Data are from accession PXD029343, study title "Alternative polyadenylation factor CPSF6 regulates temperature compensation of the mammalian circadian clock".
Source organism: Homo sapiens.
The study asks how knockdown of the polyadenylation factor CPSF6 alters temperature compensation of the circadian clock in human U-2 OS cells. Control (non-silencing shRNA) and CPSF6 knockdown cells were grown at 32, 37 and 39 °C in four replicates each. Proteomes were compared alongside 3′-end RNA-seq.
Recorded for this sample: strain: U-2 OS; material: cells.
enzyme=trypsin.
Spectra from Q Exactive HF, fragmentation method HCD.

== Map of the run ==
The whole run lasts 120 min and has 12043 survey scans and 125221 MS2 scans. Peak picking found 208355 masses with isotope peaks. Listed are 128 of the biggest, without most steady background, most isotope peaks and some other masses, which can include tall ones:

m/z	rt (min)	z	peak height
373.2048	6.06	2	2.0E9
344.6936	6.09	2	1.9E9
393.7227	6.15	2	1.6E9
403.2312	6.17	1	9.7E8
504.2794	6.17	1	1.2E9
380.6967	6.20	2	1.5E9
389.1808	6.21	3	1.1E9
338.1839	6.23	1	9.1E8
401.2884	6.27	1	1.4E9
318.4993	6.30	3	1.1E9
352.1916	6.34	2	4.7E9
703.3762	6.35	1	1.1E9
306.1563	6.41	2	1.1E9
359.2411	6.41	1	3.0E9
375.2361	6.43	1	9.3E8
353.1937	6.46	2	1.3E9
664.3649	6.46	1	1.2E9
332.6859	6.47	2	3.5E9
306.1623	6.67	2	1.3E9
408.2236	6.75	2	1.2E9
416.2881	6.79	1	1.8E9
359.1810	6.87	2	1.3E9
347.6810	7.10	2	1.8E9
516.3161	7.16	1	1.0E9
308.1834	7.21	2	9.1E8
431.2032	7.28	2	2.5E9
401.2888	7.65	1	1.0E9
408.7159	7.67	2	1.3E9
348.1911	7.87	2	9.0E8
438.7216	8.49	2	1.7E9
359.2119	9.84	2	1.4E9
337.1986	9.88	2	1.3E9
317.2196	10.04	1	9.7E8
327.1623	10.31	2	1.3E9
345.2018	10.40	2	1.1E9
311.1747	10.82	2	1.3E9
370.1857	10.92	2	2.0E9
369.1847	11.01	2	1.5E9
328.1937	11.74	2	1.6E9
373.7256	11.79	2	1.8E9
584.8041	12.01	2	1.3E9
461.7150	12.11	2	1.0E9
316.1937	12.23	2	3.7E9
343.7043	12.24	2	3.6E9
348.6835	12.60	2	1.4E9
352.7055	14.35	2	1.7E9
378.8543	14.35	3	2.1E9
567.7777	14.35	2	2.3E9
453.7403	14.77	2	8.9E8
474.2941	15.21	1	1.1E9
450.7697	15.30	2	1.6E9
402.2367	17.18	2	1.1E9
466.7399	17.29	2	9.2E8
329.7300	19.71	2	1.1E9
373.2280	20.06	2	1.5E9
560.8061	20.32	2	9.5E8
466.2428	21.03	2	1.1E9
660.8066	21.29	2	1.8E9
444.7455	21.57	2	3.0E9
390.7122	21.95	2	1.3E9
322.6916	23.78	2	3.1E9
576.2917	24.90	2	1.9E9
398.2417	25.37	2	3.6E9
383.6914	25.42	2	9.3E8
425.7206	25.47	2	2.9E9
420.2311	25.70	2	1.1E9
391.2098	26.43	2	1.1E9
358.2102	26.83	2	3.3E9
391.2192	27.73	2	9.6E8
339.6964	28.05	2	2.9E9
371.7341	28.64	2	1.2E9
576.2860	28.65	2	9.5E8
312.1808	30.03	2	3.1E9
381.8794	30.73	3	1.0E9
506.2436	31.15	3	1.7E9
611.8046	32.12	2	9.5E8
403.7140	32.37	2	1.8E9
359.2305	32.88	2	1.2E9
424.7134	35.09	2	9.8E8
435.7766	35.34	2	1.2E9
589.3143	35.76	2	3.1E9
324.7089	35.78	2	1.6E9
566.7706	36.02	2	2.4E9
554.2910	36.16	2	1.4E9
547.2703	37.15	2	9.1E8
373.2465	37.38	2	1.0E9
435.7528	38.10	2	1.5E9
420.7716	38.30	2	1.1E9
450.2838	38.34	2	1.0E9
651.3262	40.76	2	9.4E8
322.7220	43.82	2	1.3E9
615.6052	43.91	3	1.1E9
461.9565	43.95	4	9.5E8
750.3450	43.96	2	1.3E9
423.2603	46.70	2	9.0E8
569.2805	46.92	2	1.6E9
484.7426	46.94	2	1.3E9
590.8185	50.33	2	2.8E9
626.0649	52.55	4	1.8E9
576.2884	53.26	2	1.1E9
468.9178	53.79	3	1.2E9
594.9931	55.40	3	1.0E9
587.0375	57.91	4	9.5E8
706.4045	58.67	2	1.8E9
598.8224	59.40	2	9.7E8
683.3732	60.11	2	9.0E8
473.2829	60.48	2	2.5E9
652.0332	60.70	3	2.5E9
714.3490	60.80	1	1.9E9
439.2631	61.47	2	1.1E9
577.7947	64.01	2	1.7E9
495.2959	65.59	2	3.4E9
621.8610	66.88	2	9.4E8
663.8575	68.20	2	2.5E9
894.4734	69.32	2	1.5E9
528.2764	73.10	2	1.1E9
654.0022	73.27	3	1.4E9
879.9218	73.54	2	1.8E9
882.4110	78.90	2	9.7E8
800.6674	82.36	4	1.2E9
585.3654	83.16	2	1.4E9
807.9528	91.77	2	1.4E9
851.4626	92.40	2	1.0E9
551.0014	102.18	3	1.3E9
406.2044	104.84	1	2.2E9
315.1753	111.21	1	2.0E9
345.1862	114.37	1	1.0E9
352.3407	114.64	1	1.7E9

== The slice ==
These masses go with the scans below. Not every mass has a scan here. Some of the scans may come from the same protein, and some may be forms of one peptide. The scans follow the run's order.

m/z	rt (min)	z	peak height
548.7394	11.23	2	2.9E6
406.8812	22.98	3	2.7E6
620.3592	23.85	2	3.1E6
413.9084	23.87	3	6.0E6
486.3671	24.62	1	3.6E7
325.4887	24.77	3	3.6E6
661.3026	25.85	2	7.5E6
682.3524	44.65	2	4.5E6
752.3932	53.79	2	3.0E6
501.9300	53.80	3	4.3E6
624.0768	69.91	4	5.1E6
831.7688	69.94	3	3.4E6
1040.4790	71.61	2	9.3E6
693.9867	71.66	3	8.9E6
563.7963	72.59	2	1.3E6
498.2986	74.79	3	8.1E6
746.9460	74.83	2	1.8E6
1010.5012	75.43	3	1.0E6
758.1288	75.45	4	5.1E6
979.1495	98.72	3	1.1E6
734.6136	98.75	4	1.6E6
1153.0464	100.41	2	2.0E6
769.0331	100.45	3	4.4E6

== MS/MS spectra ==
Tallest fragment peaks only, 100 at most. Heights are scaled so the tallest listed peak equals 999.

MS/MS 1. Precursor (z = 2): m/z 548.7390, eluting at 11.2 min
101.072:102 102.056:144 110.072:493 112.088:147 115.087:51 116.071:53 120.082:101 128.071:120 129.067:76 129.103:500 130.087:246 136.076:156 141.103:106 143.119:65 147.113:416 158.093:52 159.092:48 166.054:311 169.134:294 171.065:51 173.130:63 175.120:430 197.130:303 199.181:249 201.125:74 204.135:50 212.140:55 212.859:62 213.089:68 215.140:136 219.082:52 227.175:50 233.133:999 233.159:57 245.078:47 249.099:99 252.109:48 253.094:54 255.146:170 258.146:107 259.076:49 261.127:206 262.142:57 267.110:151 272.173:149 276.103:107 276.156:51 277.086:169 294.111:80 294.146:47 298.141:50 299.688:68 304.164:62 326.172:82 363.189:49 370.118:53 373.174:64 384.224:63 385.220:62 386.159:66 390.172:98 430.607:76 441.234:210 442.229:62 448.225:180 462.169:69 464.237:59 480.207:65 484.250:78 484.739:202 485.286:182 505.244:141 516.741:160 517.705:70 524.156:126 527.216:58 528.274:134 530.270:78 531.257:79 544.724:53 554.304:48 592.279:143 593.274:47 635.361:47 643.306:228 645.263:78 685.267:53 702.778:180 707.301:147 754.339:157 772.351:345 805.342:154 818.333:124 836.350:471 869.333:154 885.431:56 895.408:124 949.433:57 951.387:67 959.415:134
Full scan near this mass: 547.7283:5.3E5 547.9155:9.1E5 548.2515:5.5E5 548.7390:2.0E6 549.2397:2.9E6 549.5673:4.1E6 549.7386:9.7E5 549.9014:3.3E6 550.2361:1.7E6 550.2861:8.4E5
Candidate: M[+15.9949]IEDSGPGM[+15.9949]K
Reliability: very strong, 99%
Source protein: Vacuolar protein sorting-associated protein 45 (VPS45, Q9NRW7)
Fragment assignments:
y1 147.11
y2 294.15
y4 448.23
y5 505.24
y6 592.28
y7 707.30
y8 836.35
y9 949.43
b2 261.13
b3 390.17
y1-H2O 129.10
y1-NH3 130.09
y4-CH4SO 384.22
y7-CH4SO 643.31
y8-CH4SO 772.35
y8-H2O 818.33
y9-CH4SO 885.43
b2-CH4SO 197.13
b3-CH4SO 326.17
a2 233.13
prec-CH4SO 2+ 516.74
imm(E) 102.06

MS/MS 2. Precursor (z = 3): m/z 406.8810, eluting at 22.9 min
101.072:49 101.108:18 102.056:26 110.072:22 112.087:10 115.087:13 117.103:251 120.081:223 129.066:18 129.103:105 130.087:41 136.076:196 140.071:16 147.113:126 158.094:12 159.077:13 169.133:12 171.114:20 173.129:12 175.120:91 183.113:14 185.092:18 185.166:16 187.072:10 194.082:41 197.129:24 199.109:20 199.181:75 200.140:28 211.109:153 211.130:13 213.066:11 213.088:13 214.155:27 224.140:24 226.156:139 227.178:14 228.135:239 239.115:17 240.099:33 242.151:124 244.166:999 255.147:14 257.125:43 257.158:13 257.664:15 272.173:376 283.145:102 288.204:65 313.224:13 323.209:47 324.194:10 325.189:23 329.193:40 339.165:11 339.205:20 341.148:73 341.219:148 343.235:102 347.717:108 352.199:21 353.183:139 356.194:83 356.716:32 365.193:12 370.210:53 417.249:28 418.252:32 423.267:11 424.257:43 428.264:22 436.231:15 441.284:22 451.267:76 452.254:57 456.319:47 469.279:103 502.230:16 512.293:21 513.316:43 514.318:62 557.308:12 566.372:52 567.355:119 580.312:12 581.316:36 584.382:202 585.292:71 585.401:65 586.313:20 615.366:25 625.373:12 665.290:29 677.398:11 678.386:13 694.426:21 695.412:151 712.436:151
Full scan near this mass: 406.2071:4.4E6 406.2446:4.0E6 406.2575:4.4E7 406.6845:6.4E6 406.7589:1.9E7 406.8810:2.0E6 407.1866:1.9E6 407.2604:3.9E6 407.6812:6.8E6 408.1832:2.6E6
Candidate: AGVHAPEEVGPR
Reliability: strong, 90%
Source protein: Vacuolar ATPase assembly protein VMA22 (VMA22, Q96NT0)
Fragment assignments:
y1 175.12
y2 272.17
y3 329.19
y4 428.26
y5 557.31
b2 129.07
b3 228.14
b4 365.19
b5 436.23
y1-NH3 158.09
y2-NH3 255.15
a2 101.07
a3 200.14
imm(E) 102.06
imm(H) 110.07
imm(R-NH3) 112.09
Probable second peptide in the scan: VQQLVPK (2+), giving y1 147.11, y2 244.17, y3 343.24, b3 356.19, y4 456.32, b4 469.28, y5 584.38, y6 712.44

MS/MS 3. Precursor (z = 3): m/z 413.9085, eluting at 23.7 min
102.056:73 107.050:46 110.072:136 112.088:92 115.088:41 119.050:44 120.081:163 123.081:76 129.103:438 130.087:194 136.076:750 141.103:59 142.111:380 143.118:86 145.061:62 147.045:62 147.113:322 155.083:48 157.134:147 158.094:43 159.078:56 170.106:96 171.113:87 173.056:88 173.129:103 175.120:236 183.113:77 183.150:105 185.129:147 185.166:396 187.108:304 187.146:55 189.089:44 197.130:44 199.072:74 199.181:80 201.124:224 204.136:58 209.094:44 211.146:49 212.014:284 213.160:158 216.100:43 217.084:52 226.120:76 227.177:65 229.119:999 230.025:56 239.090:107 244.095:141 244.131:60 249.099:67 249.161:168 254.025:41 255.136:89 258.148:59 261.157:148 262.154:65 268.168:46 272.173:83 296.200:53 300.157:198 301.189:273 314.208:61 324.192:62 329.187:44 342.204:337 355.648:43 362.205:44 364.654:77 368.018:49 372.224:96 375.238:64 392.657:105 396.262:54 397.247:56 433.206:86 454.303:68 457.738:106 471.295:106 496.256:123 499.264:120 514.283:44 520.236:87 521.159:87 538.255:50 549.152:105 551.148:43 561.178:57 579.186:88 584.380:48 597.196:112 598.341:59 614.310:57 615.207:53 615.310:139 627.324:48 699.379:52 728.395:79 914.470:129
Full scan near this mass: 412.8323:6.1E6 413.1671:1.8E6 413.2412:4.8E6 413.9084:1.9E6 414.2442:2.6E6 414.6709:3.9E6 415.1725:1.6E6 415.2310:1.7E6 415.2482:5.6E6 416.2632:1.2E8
Candidate: IVLGGTTVHNTK
Reliability: strong, 90%
Source protein: Vacuolar protein sorting-associated protein 45 (VPS45, Q9NRW7)
Fragment assignments:
y1 147.11
y3 362.21
y4 499.26
y5 598.34
y6 699.38
y9 914.47
y9 2+ 457.74
y10 2+ 514.28
b2 213.16
y1-H2O 129.10
y1-NH3 130.09
a2 185.17
imm(H) 110.07

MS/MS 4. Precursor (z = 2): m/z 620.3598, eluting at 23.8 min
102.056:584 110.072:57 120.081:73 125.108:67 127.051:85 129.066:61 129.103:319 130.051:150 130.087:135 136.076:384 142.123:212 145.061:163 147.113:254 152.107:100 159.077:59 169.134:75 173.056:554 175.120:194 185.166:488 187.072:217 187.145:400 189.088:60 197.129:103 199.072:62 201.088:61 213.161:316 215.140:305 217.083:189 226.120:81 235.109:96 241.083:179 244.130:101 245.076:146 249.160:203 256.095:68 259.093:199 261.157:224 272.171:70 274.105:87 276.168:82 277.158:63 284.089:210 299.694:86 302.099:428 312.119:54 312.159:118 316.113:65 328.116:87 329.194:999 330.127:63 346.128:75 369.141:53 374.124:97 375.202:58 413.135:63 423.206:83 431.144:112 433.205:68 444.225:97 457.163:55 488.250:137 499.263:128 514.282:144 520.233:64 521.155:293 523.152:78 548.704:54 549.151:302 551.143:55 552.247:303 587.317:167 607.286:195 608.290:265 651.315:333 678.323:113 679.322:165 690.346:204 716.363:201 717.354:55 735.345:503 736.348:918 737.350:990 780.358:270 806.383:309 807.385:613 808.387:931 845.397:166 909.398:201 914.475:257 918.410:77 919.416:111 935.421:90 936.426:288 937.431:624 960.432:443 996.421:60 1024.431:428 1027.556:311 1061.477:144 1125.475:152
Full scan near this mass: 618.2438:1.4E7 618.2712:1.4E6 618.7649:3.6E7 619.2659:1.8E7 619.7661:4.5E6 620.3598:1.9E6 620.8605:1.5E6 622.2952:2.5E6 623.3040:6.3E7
The same neutral mass as scan 3, at another charge and at about the same time. Recurring here: that scan's b2, y1, y4, y9 and y10 2+.
Candidate: IVLGGTTVHNTK
Reliability: strong, 90%
Source protein: Vacuolar protein sorting-associated protein 45 (VPS45, Q9NRW7)
Fragment assignments:
y1 147.11
y4 499.26
y9 914.48
y10 1027.56
y10 2+ 514.28
b2 213.16
y1-H2O 129.10
y1-NH3 130.09
a2 185.17
imm(H) 110.07
Probable second peptide in the scan: DGEEAGAYDGPR (2+), giving b2 173.06, y1 175.12, y2 272.17, b3 302.10, y3 329.19, b4 431.14, y4 444.23, y5 607.29, y6 678.32, y7 735.35, y8 806.38, y9 935.42

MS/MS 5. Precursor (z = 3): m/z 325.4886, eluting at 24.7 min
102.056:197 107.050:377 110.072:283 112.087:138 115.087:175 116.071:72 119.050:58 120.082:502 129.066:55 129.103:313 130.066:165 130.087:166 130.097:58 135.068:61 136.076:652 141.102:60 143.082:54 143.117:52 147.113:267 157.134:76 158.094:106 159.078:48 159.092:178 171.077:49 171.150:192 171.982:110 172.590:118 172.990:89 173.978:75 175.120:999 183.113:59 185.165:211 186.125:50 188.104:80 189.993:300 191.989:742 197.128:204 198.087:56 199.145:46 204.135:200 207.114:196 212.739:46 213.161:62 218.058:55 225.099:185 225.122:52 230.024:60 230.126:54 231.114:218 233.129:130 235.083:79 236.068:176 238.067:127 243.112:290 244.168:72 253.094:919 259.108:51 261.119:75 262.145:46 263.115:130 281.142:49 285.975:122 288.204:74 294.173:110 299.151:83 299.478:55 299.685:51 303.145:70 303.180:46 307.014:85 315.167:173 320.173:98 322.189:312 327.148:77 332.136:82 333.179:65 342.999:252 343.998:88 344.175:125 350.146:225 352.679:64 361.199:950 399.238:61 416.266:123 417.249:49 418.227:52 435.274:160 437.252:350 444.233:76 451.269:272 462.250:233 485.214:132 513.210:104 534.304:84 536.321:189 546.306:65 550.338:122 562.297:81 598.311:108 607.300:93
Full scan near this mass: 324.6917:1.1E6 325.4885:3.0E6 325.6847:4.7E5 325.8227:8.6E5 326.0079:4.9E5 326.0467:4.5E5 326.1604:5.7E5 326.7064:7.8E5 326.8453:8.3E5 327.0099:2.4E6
Candidate: DHPYTWR
Reliability: strong, 95%
Source protein: Protein phosphatase methylesterase 1 (PPME1, Q9Y570)
Fragment assignments:
y1 175.12
y2 361.20
y3 462.25
b2 253.09
b3 350.15
b4 513.21
y1-NH3 158.09
y2-NH3 344.18
y2-NH3 2+ 172.59
y3-H2O 444.23
y4-H2O 607.30
y5-H2O 2+ 352.68
b2-H2O 235.08
b3-H2O 332.14
a2 225.10
a4 485.21
imm(H) 110.07
imm(R-NH3) 112.09
imm(Y) 136.08
imm(W) 159.09

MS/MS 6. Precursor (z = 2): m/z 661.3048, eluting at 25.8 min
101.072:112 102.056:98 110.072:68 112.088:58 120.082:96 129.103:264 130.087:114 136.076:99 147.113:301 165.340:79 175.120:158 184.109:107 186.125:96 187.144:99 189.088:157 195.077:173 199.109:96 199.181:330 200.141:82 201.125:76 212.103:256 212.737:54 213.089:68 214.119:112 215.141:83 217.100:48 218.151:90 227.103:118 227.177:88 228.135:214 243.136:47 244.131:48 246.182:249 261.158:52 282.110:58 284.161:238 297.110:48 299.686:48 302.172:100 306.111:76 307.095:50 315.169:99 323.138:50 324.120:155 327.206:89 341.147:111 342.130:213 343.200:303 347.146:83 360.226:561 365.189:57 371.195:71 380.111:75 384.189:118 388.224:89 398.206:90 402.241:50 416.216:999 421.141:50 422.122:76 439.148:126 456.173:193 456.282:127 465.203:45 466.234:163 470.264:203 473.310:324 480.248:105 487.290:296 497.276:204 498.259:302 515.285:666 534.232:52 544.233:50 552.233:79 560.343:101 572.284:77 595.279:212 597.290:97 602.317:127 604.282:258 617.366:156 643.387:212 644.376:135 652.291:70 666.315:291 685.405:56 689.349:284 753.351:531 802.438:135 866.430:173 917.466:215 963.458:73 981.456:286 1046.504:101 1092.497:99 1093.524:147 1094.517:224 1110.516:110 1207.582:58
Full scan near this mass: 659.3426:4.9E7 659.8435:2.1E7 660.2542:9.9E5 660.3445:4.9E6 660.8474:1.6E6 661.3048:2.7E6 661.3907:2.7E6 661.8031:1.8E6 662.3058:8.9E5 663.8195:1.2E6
Candidate: NPEDLSAETM[+15.9949]AK
Reliability: very strong, 99%
Source protein: Protein phosphatase methylesterase 1 (PPME1, Q9Y570)
Fragment assignments:
y1 147.11
y2 218.15
y3 365.19
y4 466.23
y5 595.28
y6 666.32
y7 753.35
y8 866.43
y9 981.46
y10 1110.52
y11 2+ 604.28
b2 212.10
b3 341.15
b4 456.17
y1-H2O 129.10
y1-NH3 130.09
y2-H2O 200.14
y2-NH3 201.13
y6-CH4SO 602.32
y7-CH4SO 689.35
y8-CH4SO 802.44
y9-CH4SO 917.47
y9-H2O 963.46
y10-CH4SO 1046.50
y10-H2O 1092.50
y11-CH4SO 2+ 572.28
b2-NH3 195.08
b3-H2O 323.14
b3-NH3 324.12
b4-NH3 439.15
b5-NH3 552.23
a2 184.11
prec-H2O 2+ 652.29
int. PED 342.13
imm(E) 102.06

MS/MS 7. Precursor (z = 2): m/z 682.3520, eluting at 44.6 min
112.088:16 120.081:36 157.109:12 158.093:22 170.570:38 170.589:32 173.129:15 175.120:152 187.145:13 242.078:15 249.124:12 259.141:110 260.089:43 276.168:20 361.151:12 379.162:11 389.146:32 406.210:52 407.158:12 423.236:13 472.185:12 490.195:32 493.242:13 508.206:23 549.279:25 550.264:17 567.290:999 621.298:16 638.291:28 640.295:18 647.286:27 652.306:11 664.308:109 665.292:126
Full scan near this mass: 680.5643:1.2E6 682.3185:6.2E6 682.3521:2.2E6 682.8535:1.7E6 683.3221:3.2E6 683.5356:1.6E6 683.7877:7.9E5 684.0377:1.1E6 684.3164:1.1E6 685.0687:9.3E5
Candidate: ITDGTM[+15.9949]LQAIER
Reliability: weak, 60%
Source protein: Coatomer subunit gamma-2 (COPG2, Q9UBF2), if the peptide is right
Fragment assignments:
y1 175.12
y1-H2O 157.11
y1-NH3 158.09
a2 187.15
imm(R-NH3) 112.09

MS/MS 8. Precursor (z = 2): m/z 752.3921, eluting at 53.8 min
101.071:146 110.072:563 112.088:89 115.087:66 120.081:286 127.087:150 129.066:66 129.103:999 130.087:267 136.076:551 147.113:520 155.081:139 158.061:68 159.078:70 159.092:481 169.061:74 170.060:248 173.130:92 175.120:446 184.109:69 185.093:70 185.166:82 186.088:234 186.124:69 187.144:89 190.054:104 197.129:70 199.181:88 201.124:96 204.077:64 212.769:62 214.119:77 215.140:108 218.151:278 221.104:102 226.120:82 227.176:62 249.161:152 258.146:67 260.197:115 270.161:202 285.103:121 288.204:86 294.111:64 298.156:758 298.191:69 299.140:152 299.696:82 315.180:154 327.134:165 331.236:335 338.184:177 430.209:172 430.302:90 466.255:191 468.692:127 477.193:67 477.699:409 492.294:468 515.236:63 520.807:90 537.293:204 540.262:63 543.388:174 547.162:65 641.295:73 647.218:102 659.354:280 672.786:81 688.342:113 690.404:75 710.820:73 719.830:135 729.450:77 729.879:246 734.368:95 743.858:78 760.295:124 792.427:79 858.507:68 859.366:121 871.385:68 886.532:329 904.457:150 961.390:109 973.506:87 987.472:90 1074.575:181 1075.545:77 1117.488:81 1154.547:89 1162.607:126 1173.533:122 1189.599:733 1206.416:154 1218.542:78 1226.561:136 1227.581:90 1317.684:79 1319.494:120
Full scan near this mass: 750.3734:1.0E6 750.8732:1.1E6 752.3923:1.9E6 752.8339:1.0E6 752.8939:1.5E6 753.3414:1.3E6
Candidate: WKDTDEADLVLAK
Reliability: very strong, 99%
Source protein: Chromobox protein homolog 5 (CBX5, P45973)
Fragment assignments:
y1 147.11
y2 218.15
y3 331.24
y4 430.30
y5 543.39
y7 729.45
y8 858.51
y9 973.51
y10 1074.58
y11 1189.60
y12 1317.68
y12 2+ 659.35
b2 315.18
b3 430.21
b8 961.39
b10 1173.53
y1-H2O 129.10
y1-NH3 130.09
y2-NH3 201.12
b2-NH3 298.16
imm(W) 159.09

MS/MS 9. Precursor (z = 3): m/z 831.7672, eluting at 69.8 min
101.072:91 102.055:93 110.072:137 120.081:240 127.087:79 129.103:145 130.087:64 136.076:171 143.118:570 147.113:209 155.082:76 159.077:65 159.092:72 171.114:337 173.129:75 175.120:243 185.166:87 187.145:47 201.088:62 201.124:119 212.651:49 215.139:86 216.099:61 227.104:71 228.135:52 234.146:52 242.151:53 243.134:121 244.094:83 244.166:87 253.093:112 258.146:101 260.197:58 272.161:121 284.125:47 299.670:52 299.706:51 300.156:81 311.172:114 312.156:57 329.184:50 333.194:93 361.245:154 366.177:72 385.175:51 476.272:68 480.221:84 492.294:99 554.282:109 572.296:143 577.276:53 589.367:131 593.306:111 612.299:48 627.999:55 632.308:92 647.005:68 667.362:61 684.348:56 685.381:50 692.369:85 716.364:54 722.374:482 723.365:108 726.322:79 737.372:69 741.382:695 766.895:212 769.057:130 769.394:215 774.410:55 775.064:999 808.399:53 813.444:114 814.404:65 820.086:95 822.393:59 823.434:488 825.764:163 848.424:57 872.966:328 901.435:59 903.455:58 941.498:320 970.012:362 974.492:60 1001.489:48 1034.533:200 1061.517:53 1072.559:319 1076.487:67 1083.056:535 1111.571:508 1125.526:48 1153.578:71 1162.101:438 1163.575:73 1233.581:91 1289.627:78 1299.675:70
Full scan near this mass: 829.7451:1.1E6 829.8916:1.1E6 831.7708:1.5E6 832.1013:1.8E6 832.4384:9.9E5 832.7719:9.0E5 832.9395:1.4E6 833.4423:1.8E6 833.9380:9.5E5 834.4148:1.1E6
Candidate: GITGPEGHVLSRPEELEAEAVFR
Reliability: very strong, 99%
Source protein: Isoform LCRMP-4 of Dihydropyrimidinase-related protein 3 (DPYSL3, Q14195-2) (or a close relative)
Fragment assignments:
y1 175.12
y4 492.29
y5 2+ 311.17
y6 692.37
y11 1289.63
y12 2+ 723.37
y13 2+ 766.90
y14 2+ 823.43
y15 2+ 872.97
y16 2+ 941.50
y17 2+ 970.01
y18 2+ 1034.53
y19 2+ 1083.06
y20 2+ 1111.57
y20 3+ 741.38
y21 2+ 1162.10
y21 3+ 775.06
b2 171.11
b3 272.16
b4 329.18
b7 612.30
b9 848.42
b19 2+ 1001.49
y21-NH3 2+ 1153.58
b8-H2O 2+ 366.18
a2 143.12
a3 244.17
prec-H2O 3+ 825.76
int. GP-CO 127.09
int. GP 155.08
int. TG 159.08
int. LS-CO 173.13
int. IT-CO 187.15
int. EA 201.09
int. LS 201.12
int. IT 215.14
int. PE 227.10
int. EL 243.13
int. GPE 284.13
int. EAV 300.16
int. TGPE 385.18
imm(E) 102.06
imm(H) 110.07
imm(F) 120.08

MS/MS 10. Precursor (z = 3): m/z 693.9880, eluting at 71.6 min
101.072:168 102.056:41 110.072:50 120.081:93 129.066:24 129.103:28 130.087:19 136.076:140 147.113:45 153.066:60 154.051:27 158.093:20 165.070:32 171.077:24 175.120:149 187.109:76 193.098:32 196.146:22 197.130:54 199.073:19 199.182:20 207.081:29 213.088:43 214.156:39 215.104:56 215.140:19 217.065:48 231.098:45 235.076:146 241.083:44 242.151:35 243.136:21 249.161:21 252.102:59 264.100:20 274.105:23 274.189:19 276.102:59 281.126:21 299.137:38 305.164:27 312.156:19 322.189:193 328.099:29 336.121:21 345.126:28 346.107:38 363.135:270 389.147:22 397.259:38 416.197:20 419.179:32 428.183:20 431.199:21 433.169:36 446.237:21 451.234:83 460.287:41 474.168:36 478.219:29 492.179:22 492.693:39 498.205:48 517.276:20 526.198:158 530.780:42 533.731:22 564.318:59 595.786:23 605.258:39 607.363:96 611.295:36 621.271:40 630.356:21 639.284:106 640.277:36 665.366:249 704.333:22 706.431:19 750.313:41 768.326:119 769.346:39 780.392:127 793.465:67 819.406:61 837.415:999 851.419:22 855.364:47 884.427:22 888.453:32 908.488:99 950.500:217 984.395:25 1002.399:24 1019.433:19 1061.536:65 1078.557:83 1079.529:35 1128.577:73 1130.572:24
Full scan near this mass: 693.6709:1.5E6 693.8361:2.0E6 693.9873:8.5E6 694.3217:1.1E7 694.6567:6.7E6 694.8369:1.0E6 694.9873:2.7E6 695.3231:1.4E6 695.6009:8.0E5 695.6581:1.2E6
Candidate: M[+15.9949]SQYLESM[+15.9949]QIGDTIEFR
Reliability: very strong, 99%
Source protein: NADH-cytochrome b5 reductase 3 (CYB5R3, P00387)
Fragment assignments:
y1 175.12
y2 322.19
y3 451.23
y4 564.32
y5 665.37
y6 780.39
y7 837.42
y8 950.50
y9 1078.56
b2 235.08
b3 363.14
b4 526.20
b5 639.28
b6 768.33
b7 855.36
b8 1002.40
y1-NH3 158.09
y2-NH3 305.16
y7-H2O 819.41
y9-NH3 1061.54
y9-H2O 2+ 530.78
b2-CH4SO 171.08
b2-H2O 217.07
b3-CH4SO 299.14
b3-H2O 345.13
b3-NH3 346.11
b5-H2O 621.27
b6-CH4SO 704.33
b6-H2O 750.31
b8-H2O 984.40
a2 207.08
a4 498.21
int. TI-H2O 197.13
int. QI-CO 214.16
int. TI 215.14
int. QI 242.15
int. LE 243.14
int. GDT 274.11
int. M[+15.9949]Q 276.10
int. ESM[+15.9949]Q 492.18
imm(Q) 101.07
imm(E) 102.06
imm(F) 120.08
imm(Y) 136.08

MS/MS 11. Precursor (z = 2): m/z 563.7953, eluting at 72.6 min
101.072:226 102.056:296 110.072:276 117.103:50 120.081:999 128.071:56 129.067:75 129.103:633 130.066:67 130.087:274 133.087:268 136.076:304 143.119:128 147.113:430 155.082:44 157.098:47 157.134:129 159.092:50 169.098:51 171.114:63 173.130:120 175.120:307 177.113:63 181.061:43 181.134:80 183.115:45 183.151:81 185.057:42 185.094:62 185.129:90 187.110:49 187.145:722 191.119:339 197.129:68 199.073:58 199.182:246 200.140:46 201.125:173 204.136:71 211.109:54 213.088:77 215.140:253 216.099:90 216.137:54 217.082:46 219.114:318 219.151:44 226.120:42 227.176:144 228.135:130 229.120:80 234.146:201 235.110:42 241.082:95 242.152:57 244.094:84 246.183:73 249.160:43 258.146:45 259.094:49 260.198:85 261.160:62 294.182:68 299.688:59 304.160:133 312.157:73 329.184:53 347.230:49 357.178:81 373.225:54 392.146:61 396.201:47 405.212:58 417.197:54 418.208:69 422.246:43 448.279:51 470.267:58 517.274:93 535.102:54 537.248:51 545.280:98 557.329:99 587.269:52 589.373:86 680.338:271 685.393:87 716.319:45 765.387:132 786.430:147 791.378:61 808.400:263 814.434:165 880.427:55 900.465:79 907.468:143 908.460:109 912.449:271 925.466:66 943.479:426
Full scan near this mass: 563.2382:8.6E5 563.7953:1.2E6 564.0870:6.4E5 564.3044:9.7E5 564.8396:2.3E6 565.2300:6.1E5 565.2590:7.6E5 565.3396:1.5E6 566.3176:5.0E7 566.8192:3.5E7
Candidate: TLFDEVQFK
Reliability: very strong, 99%
Source protein: Nesprin-1 (SYNE1, Q8NF91)
Fragment assignments:
y1 147.11
y2 294.18
y3 422.25
y4 2+ 261.16
y6 765.39
y7 912.45
b2 215.14
y1-H2O 129.10
y1-NH3 130.09
y3-NH3 405.21
b2-H2O 197.13
a2 187.15
int. EVQ 357.18
int. FDE 392.15
imm(Q) 101.07
imm(E) 102.06
imm(F) 120.08

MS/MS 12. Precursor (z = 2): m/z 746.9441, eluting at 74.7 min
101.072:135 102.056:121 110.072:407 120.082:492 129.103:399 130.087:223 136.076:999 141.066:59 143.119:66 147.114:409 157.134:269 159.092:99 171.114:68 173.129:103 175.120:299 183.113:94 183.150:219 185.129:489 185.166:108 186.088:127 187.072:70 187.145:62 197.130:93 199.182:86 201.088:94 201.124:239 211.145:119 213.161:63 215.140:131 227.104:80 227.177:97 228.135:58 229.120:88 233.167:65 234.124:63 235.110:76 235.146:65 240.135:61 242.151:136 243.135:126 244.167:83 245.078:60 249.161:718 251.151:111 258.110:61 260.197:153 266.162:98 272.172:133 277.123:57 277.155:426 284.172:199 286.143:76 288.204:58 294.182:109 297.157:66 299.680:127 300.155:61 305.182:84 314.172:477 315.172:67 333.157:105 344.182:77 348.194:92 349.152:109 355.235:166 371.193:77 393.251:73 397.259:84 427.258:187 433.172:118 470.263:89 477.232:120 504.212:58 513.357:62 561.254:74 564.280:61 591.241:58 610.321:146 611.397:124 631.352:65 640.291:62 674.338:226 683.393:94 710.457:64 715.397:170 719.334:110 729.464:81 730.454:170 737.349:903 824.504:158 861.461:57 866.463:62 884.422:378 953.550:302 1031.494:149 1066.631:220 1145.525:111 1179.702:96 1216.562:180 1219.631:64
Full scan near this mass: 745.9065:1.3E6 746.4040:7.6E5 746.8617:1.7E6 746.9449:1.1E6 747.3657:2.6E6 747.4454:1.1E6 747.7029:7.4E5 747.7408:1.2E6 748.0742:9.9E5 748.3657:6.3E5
Candidate: IAELLENVTLIHK
Reliability: very strong, 99%
Source protein: Ubiquitin carboxyl-terminal hydrolase 10 (USP10, Q14694)
Fragment assignments:
y1 147.11
y2 284.17
y3 397.26
y5 611.40
y6 710.46
y7 824.50
y8 953.55
y9 1066.63
y10 1179.70
b2 185.13
b3 314.17
b4 427.26
y1-H2O 129.10
y1-NH3 130.09
y2-H2O 266.16
a2 157.13
int. LLEN 470.26
imm(E) 102.06
imm(H) 110.07

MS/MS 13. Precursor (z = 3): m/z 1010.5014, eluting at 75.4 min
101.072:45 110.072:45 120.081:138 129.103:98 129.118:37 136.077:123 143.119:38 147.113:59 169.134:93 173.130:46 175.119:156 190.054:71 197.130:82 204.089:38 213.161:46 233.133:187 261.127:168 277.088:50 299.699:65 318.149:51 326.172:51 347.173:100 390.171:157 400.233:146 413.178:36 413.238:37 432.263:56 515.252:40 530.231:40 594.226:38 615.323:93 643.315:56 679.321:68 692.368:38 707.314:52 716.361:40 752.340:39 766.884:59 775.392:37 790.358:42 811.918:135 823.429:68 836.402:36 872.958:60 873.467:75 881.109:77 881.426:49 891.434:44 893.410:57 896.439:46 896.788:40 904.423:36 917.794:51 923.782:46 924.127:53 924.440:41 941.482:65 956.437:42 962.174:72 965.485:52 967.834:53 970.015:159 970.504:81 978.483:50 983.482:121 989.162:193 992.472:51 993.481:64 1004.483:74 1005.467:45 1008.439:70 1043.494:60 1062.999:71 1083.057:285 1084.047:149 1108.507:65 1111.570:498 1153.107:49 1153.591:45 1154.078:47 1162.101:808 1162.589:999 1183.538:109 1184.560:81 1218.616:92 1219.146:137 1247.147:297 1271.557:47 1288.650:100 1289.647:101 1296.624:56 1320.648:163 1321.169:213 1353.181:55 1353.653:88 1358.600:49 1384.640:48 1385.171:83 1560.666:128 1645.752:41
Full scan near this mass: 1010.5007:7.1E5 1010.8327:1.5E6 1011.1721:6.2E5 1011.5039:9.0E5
Compared with scan 9, the neutral mass is about 536.20 Da heavier. Shared peaks include that scan's y13 2+, y14 2+, y15 2+, y16 2+, y17 2+, y19 2+, y20 2+ and y21 2+. Moved by the same mass: scan 9's b2 to 707.31 (b6 here), b9 to 1384.64 (b13 here).
Candidate: M[+15.9949]LEM[+15.9949]GITGPEGHVLSRPEELEAEAVFR
Reliability: very strong, 99%
Source protein: Isoform LCRMP-4 of Dihydropyrimidinase-related protein 3 (DPYSL3, Q14195-2) (or a close relative)
Fragment assignments:
y1 175.12
y6 692.37
y11 1289.65
y13 2+ 766.88
y14 2+ 823.43
y15 2+ 872.96
y16 2+ 941.48
y17 2+ 970.02
y19 2+ 1083.06
y20 2+ 1111.57
y21 2+ 1162.10
y22 2+ 1218.62
y23 2+ 1247.15
y24 2+ 1320.65
y25 2+ 1385.17
b2 261.13
b3 390.17
b5 594.23
b6 707.31
b13 1384.64
y21-NH3 2+ 1153.59
y25-CH4SO 2+ 1353.18
b2-CH4SO 197.13
b3-CH4SO 326.17
b5-CH4SO 530.23
b6-CH4SO 643.32
b7-H2O 790.36
b24-NH3 2+ 1296.62
a2 233.13
a6 679.32
prec-CH4SO 3+ 989.16
prec-H2O 3+ 1004.48
int. VL 213.16
int. EM[+15.9949] 277.09
int. M[+15.9949]GI 318.15
imm(H) 110.07
imm(F) 120.08
y15 2+ M+1 873.47
Probable second peptide in the scan: AAFGISDSYVDGSSFDPQR (2+), giving b4 347.17, y3 400.23, y8 893.41, y9 1008.44

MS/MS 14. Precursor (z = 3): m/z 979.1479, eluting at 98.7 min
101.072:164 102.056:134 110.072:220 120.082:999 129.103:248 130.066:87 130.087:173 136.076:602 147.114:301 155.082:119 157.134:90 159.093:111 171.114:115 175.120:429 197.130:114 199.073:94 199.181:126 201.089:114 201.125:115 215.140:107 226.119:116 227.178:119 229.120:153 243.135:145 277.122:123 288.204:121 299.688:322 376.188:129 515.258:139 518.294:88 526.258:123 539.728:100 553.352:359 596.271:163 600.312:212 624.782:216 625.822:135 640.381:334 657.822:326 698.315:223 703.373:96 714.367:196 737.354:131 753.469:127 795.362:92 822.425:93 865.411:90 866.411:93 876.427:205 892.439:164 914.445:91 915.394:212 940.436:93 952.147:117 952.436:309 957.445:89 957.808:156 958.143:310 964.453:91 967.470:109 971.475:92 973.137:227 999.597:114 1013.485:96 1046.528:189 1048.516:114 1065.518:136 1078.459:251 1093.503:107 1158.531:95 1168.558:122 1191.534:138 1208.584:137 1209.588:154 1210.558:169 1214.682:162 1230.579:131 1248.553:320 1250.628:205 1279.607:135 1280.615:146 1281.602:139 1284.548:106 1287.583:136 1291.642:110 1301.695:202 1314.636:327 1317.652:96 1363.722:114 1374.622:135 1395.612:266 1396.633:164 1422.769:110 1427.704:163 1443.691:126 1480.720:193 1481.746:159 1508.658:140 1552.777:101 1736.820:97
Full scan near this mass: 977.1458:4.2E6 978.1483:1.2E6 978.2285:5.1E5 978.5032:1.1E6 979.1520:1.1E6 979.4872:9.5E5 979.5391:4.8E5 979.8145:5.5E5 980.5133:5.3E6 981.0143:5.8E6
Candidate: GRQEDAEEYLGFILN[+0.9840]GLHEEM[+15.9949]LNLK
Reliability: very strong, 99%
Source protein: Ubiquitin carboxyl-terminal hydrolase 10 (USP10, Q14694)
Fragment assignments:
y1 147.11
y7 892.44
y8 2+ 515.26
y10 2+ 600.31
y11 1314.64
y11 2+ 657.82
y12 2+ 714.37
b8 915.39
b9 1078.46
b9 2+ 539.73
b10 1191.53
b10 2+ 596.27
b11 1248.55
b11 2+ 624.78
b12 1395.61
b12 2+ 698.32
b15 1736.82
b22 2+ 1281.60
y1-H2O 129.10
y1-NH3 130.09
y11-CH4SO 2+ 625.82
y12-CH4SO 1363.72
b18-H2O 2+ 1013.49
prec-CH4SO 3+ 957.81
prec-H2O 3+ 973.14
imm(Q) 101.07
imm(E) 102.06
imm(H) 110.07
imm(F) 120.08
imm(Y) 136.08
prec-CH4SO 3+ M+1 958.14

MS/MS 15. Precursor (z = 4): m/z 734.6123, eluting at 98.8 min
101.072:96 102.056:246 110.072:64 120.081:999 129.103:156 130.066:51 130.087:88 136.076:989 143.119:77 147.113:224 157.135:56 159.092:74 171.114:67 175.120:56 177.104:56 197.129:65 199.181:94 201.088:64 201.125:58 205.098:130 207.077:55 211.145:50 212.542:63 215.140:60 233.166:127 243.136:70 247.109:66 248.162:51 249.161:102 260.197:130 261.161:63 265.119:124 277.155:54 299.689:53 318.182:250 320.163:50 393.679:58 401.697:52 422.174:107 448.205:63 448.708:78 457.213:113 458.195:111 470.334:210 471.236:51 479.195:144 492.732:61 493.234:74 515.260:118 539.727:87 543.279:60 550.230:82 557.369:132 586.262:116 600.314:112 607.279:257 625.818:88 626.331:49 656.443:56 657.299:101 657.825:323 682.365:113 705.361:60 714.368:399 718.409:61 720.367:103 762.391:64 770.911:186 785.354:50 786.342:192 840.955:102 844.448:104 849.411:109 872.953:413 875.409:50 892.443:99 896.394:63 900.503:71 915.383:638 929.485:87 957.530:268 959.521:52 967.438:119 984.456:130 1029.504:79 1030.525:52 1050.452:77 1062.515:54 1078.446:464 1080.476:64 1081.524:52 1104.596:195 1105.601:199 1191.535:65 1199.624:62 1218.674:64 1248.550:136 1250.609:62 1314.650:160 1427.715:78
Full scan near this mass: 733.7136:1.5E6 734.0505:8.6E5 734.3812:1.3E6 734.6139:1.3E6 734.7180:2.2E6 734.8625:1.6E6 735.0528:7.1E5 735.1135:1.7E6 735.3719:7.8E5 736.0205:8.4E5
Same neutral mass as scan 14, at another charge and at about the same time. Recurring here: that scan's b11, y1, y7, y8 2+, y10 2+, y11, y11 2+ and y12 2+.
Candidate: GRQEDAEEYLGFILN[+0.9840]GLHEEM[+15.9949]LNLK
Reliability: very strong, 99%
Source protein: Ubiquitin carboxyl-terminal hydrolase 10 (USP10, Q14694)
Fragment assignments:
y1 147.11
y2 260.20
y7 892.44
y8 1029.50
y8 2+ 515.26
y10 1199.62
y10 2+ 600.31
y11 1314.65
y11 2+ 657.83
y12 1427.72
y12 2+ 714.37
y13 2+ 770.91
y14 2+ 844.45
y15 2+ 872.95
y16 2+ 929.49
b4 471.24
b5 586.26
b6 657.30
b7 786.34
b7 2+ 393.68
b8 915.38
b8 2+ 458.20
b9 1078.45
b9 2+ 539.73
b10 1191.54
b11 1248.55
y1-H2O 129.10
y1-NH3 130.09
y7-NH3 875.41
y12-CH4SO 2+ 682.37
y12-H2O 2+ 705.36
y13-NH3 2+ 762.39
y15-CH4SO 2+ 840.96
a9 1050.45
int. LG-CO 143.12
int. LG 171.11
int. GF-CO 177.10
int. AE 201.09
int. GF 205.10
int. FI-CO 233.17
int. YL-CO 249.16
int. FI 261.16
int. YL 277.16
int. LGF 318.18
imm(Q) 101.07
imm(E) 102.06
imm(H) 110.07
imm(F) 120.08
imm(Y) 136.08

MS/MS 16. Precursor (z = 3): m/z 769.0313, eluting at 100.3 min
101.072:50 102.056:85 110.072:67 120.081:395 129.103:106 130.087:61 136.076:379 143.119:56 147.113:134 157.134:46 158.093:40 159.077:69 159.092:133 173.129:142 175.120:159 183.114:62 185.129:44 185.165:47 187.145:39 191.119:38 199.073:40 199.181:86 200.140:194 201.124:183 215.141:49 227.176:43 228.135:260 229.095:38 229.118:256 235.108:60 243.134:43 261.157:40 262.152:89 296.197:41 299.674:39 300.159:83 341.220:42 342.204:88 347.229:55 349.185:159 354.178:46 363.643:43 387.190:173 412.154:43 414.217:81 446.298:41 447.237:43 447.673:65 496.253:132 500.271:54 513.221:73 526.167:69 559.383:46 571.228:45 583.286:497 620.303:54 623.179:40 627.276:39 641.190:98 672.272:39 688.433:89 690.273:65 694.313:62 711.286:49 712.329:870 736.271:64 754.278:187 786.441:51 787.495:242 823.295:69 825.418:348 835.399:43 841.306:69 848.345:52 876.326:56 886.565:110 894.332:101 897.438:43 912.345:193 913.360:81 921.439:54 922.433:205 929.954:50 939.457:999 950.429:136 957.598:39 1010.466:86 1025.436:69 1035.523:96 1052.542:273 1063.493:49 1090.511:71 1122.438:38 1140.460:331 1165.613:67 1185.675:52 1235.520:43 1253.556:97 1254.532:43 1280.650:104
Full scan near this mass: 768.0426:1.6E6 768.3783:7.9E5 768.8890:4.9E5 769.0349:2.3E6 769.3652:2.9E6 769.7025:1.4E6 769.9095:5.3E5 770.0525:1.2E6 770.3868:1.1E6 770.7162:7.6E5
Candidate: SSM[+15.9949]GM[+15.9949]DISAIDLINIESFSSR
Reliability: very strong, 99%
Source protein: Nucleolar protein 56 (NOP56, O00567)
Fragment assignments:
y1 175.12
y2 262.15
y3 349.19
y4 496.25
y5 583.29
y6 712.33
y7 825.42
y8 939.46
y9 1052.54
y10 1165.61
y11 1280.65
b5 526.17
b6 641.19
b7 754.28
b8 841.31
b9 912.35
b10 1025.44
b11 1140.46
b12 1253.56
y1-NH3 158.09
y6-H2O 694.31
y8-H2O 921.44
y8-NH3 922.43
y9-NH3 1035.52
b6-H2O 623.18
b7-H2O 736.27
b8-H2O 823.30
b9-CH4SO 848.35
b9-H2O 894.33
b11-H2O 1122.44
b12-H2O 1235.52
int. AI-CO 157.13
int. SA 159.08
int. IS-CO 173.13
int. IS-H2O 183.11
int. AI 185.13
int. LI-CO 199.18
int. IN-CO 200.14
int. IS 201.12
int. IE-CO 215.14
int. LI 227.18
int. IN 228.14
int. DI 229.12
int. SF 235.11
int. IE 243.13
int. AID 300.16
int. LIN 341.22
int. IDL 342.20
int. DISA 387.19
imm(E) 102.06
imm(F) 120.08
Probable second peptide in the scan: FADDM[+15.9949]YSLYGGNAVVELVTVK (3+), giving y1 147.11, y3 347.23, y4 446.30, y5 559.38, y7 787.50, y8 886.57, y9 957.60

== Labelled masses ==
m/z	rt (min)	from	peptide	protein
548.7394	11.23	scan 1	M[+15.9949]IEDSGPGM[+15.9949]K	VPS45
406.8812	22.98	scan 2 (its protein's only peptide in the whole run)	AGVHAPEEVGPR	VMA22 (rests on one peptide)
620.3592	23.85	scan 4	IVLGGTTVHNTK	VPS45
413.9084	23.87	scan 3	IVLGGTTVHNTK	VPS45
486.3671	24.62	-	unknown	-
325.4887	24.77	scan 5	DHPYTWR	PPME1
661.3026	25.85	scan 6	NPEDLSAETM[+15.9949]AK	PPME1
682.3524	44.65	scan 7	ITDGTM[+15.9949]LQAIER (uncertain)	COPG2, if the peptide is right
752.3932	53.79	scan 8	WKDTDEADLVLAK	CBX5
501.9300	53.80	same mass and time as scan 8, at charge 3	WKDTDEADLVLAK	CBX5
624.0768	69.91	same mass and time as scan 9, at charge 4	GITGPEGHVLSRPEELEAEAVFR	DPYSL3 (or a close relative)
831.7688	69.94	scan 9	GITGPEGHVLSRPEELEAEAVFR	DPYSL3 (or a close relative)
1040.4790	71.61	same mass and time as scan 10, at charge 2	M[+15.9949]SQYLESM[+15.9949]QIGDTIEFR	CYB5R3
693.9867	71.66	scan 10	M[+15.9949]SQYLESM[+15.9949]QIGDTIEFR	CYB5R3
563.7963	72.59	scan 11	TLFDEVQFK	SYNE1
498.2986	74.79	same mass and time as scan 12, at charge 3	IAELLENVTLIHK	USP10
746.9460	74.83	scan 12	IAELLENVTLIHK	USP10
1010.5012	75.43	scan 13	M[+15.9949]LEM[+15.9949]GITGPEGHVLSRPEELEAEAVFR	DPYSL3 (or a close relative)
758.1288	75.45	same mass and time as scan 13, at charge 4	M[+15.9949]LEM[+15.9949]GITGPEGHVLSRPEELEAEAVFR	DPYSL3 (or a close relative)
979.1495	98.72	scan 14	GRQEDAEEYLGFILN[+0.9840]GLHEEM[+15.9949]LNLK	USP10
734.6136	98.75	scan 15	GRQEDAEEYLGFILN[+0.9840]GLHEEM[+15.9949]LNLK	USP10
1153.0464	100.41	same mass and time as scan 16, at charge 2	SSM[+15.9949]GM[+15.9949]DISAIDLINIESFSSR	NOP56
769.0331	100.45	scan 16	SSM[+15.9949]GM[+15.9949]DISAIDLINIESFSSR	NOP56

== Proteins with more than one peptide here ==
- Scans 1, 3 and 4: 2 peptides of Vacuolar protein sorting-associated protein 45 (VPS45, Q9NRW7). These scans cover residues 14-23 and 530-541 of its 570 residues.
- Scans 5 and 6: 2 peptides of Protein phosphatase methylesterase 1 (PPME1, Q9Y570). These scans cover residues 122-133 and 282-288 of its 386 residues.
- Scans 9 and 13: 2 peptides of Isoform LCRMP-4 of Dihydropyrimidinase-related protein 3 (DPYSL3, Q14195-2). These scans cover residues 326-352 of its 684 residues. Each could also come from a close relative.
- Scans 12, 14 and 15: 2 peptides of Ubiquitin carboxyl-terminal hydrolase 10 (USP10, Q14694). These scans cover residues 396-408 and 519-543 of its 798 residues.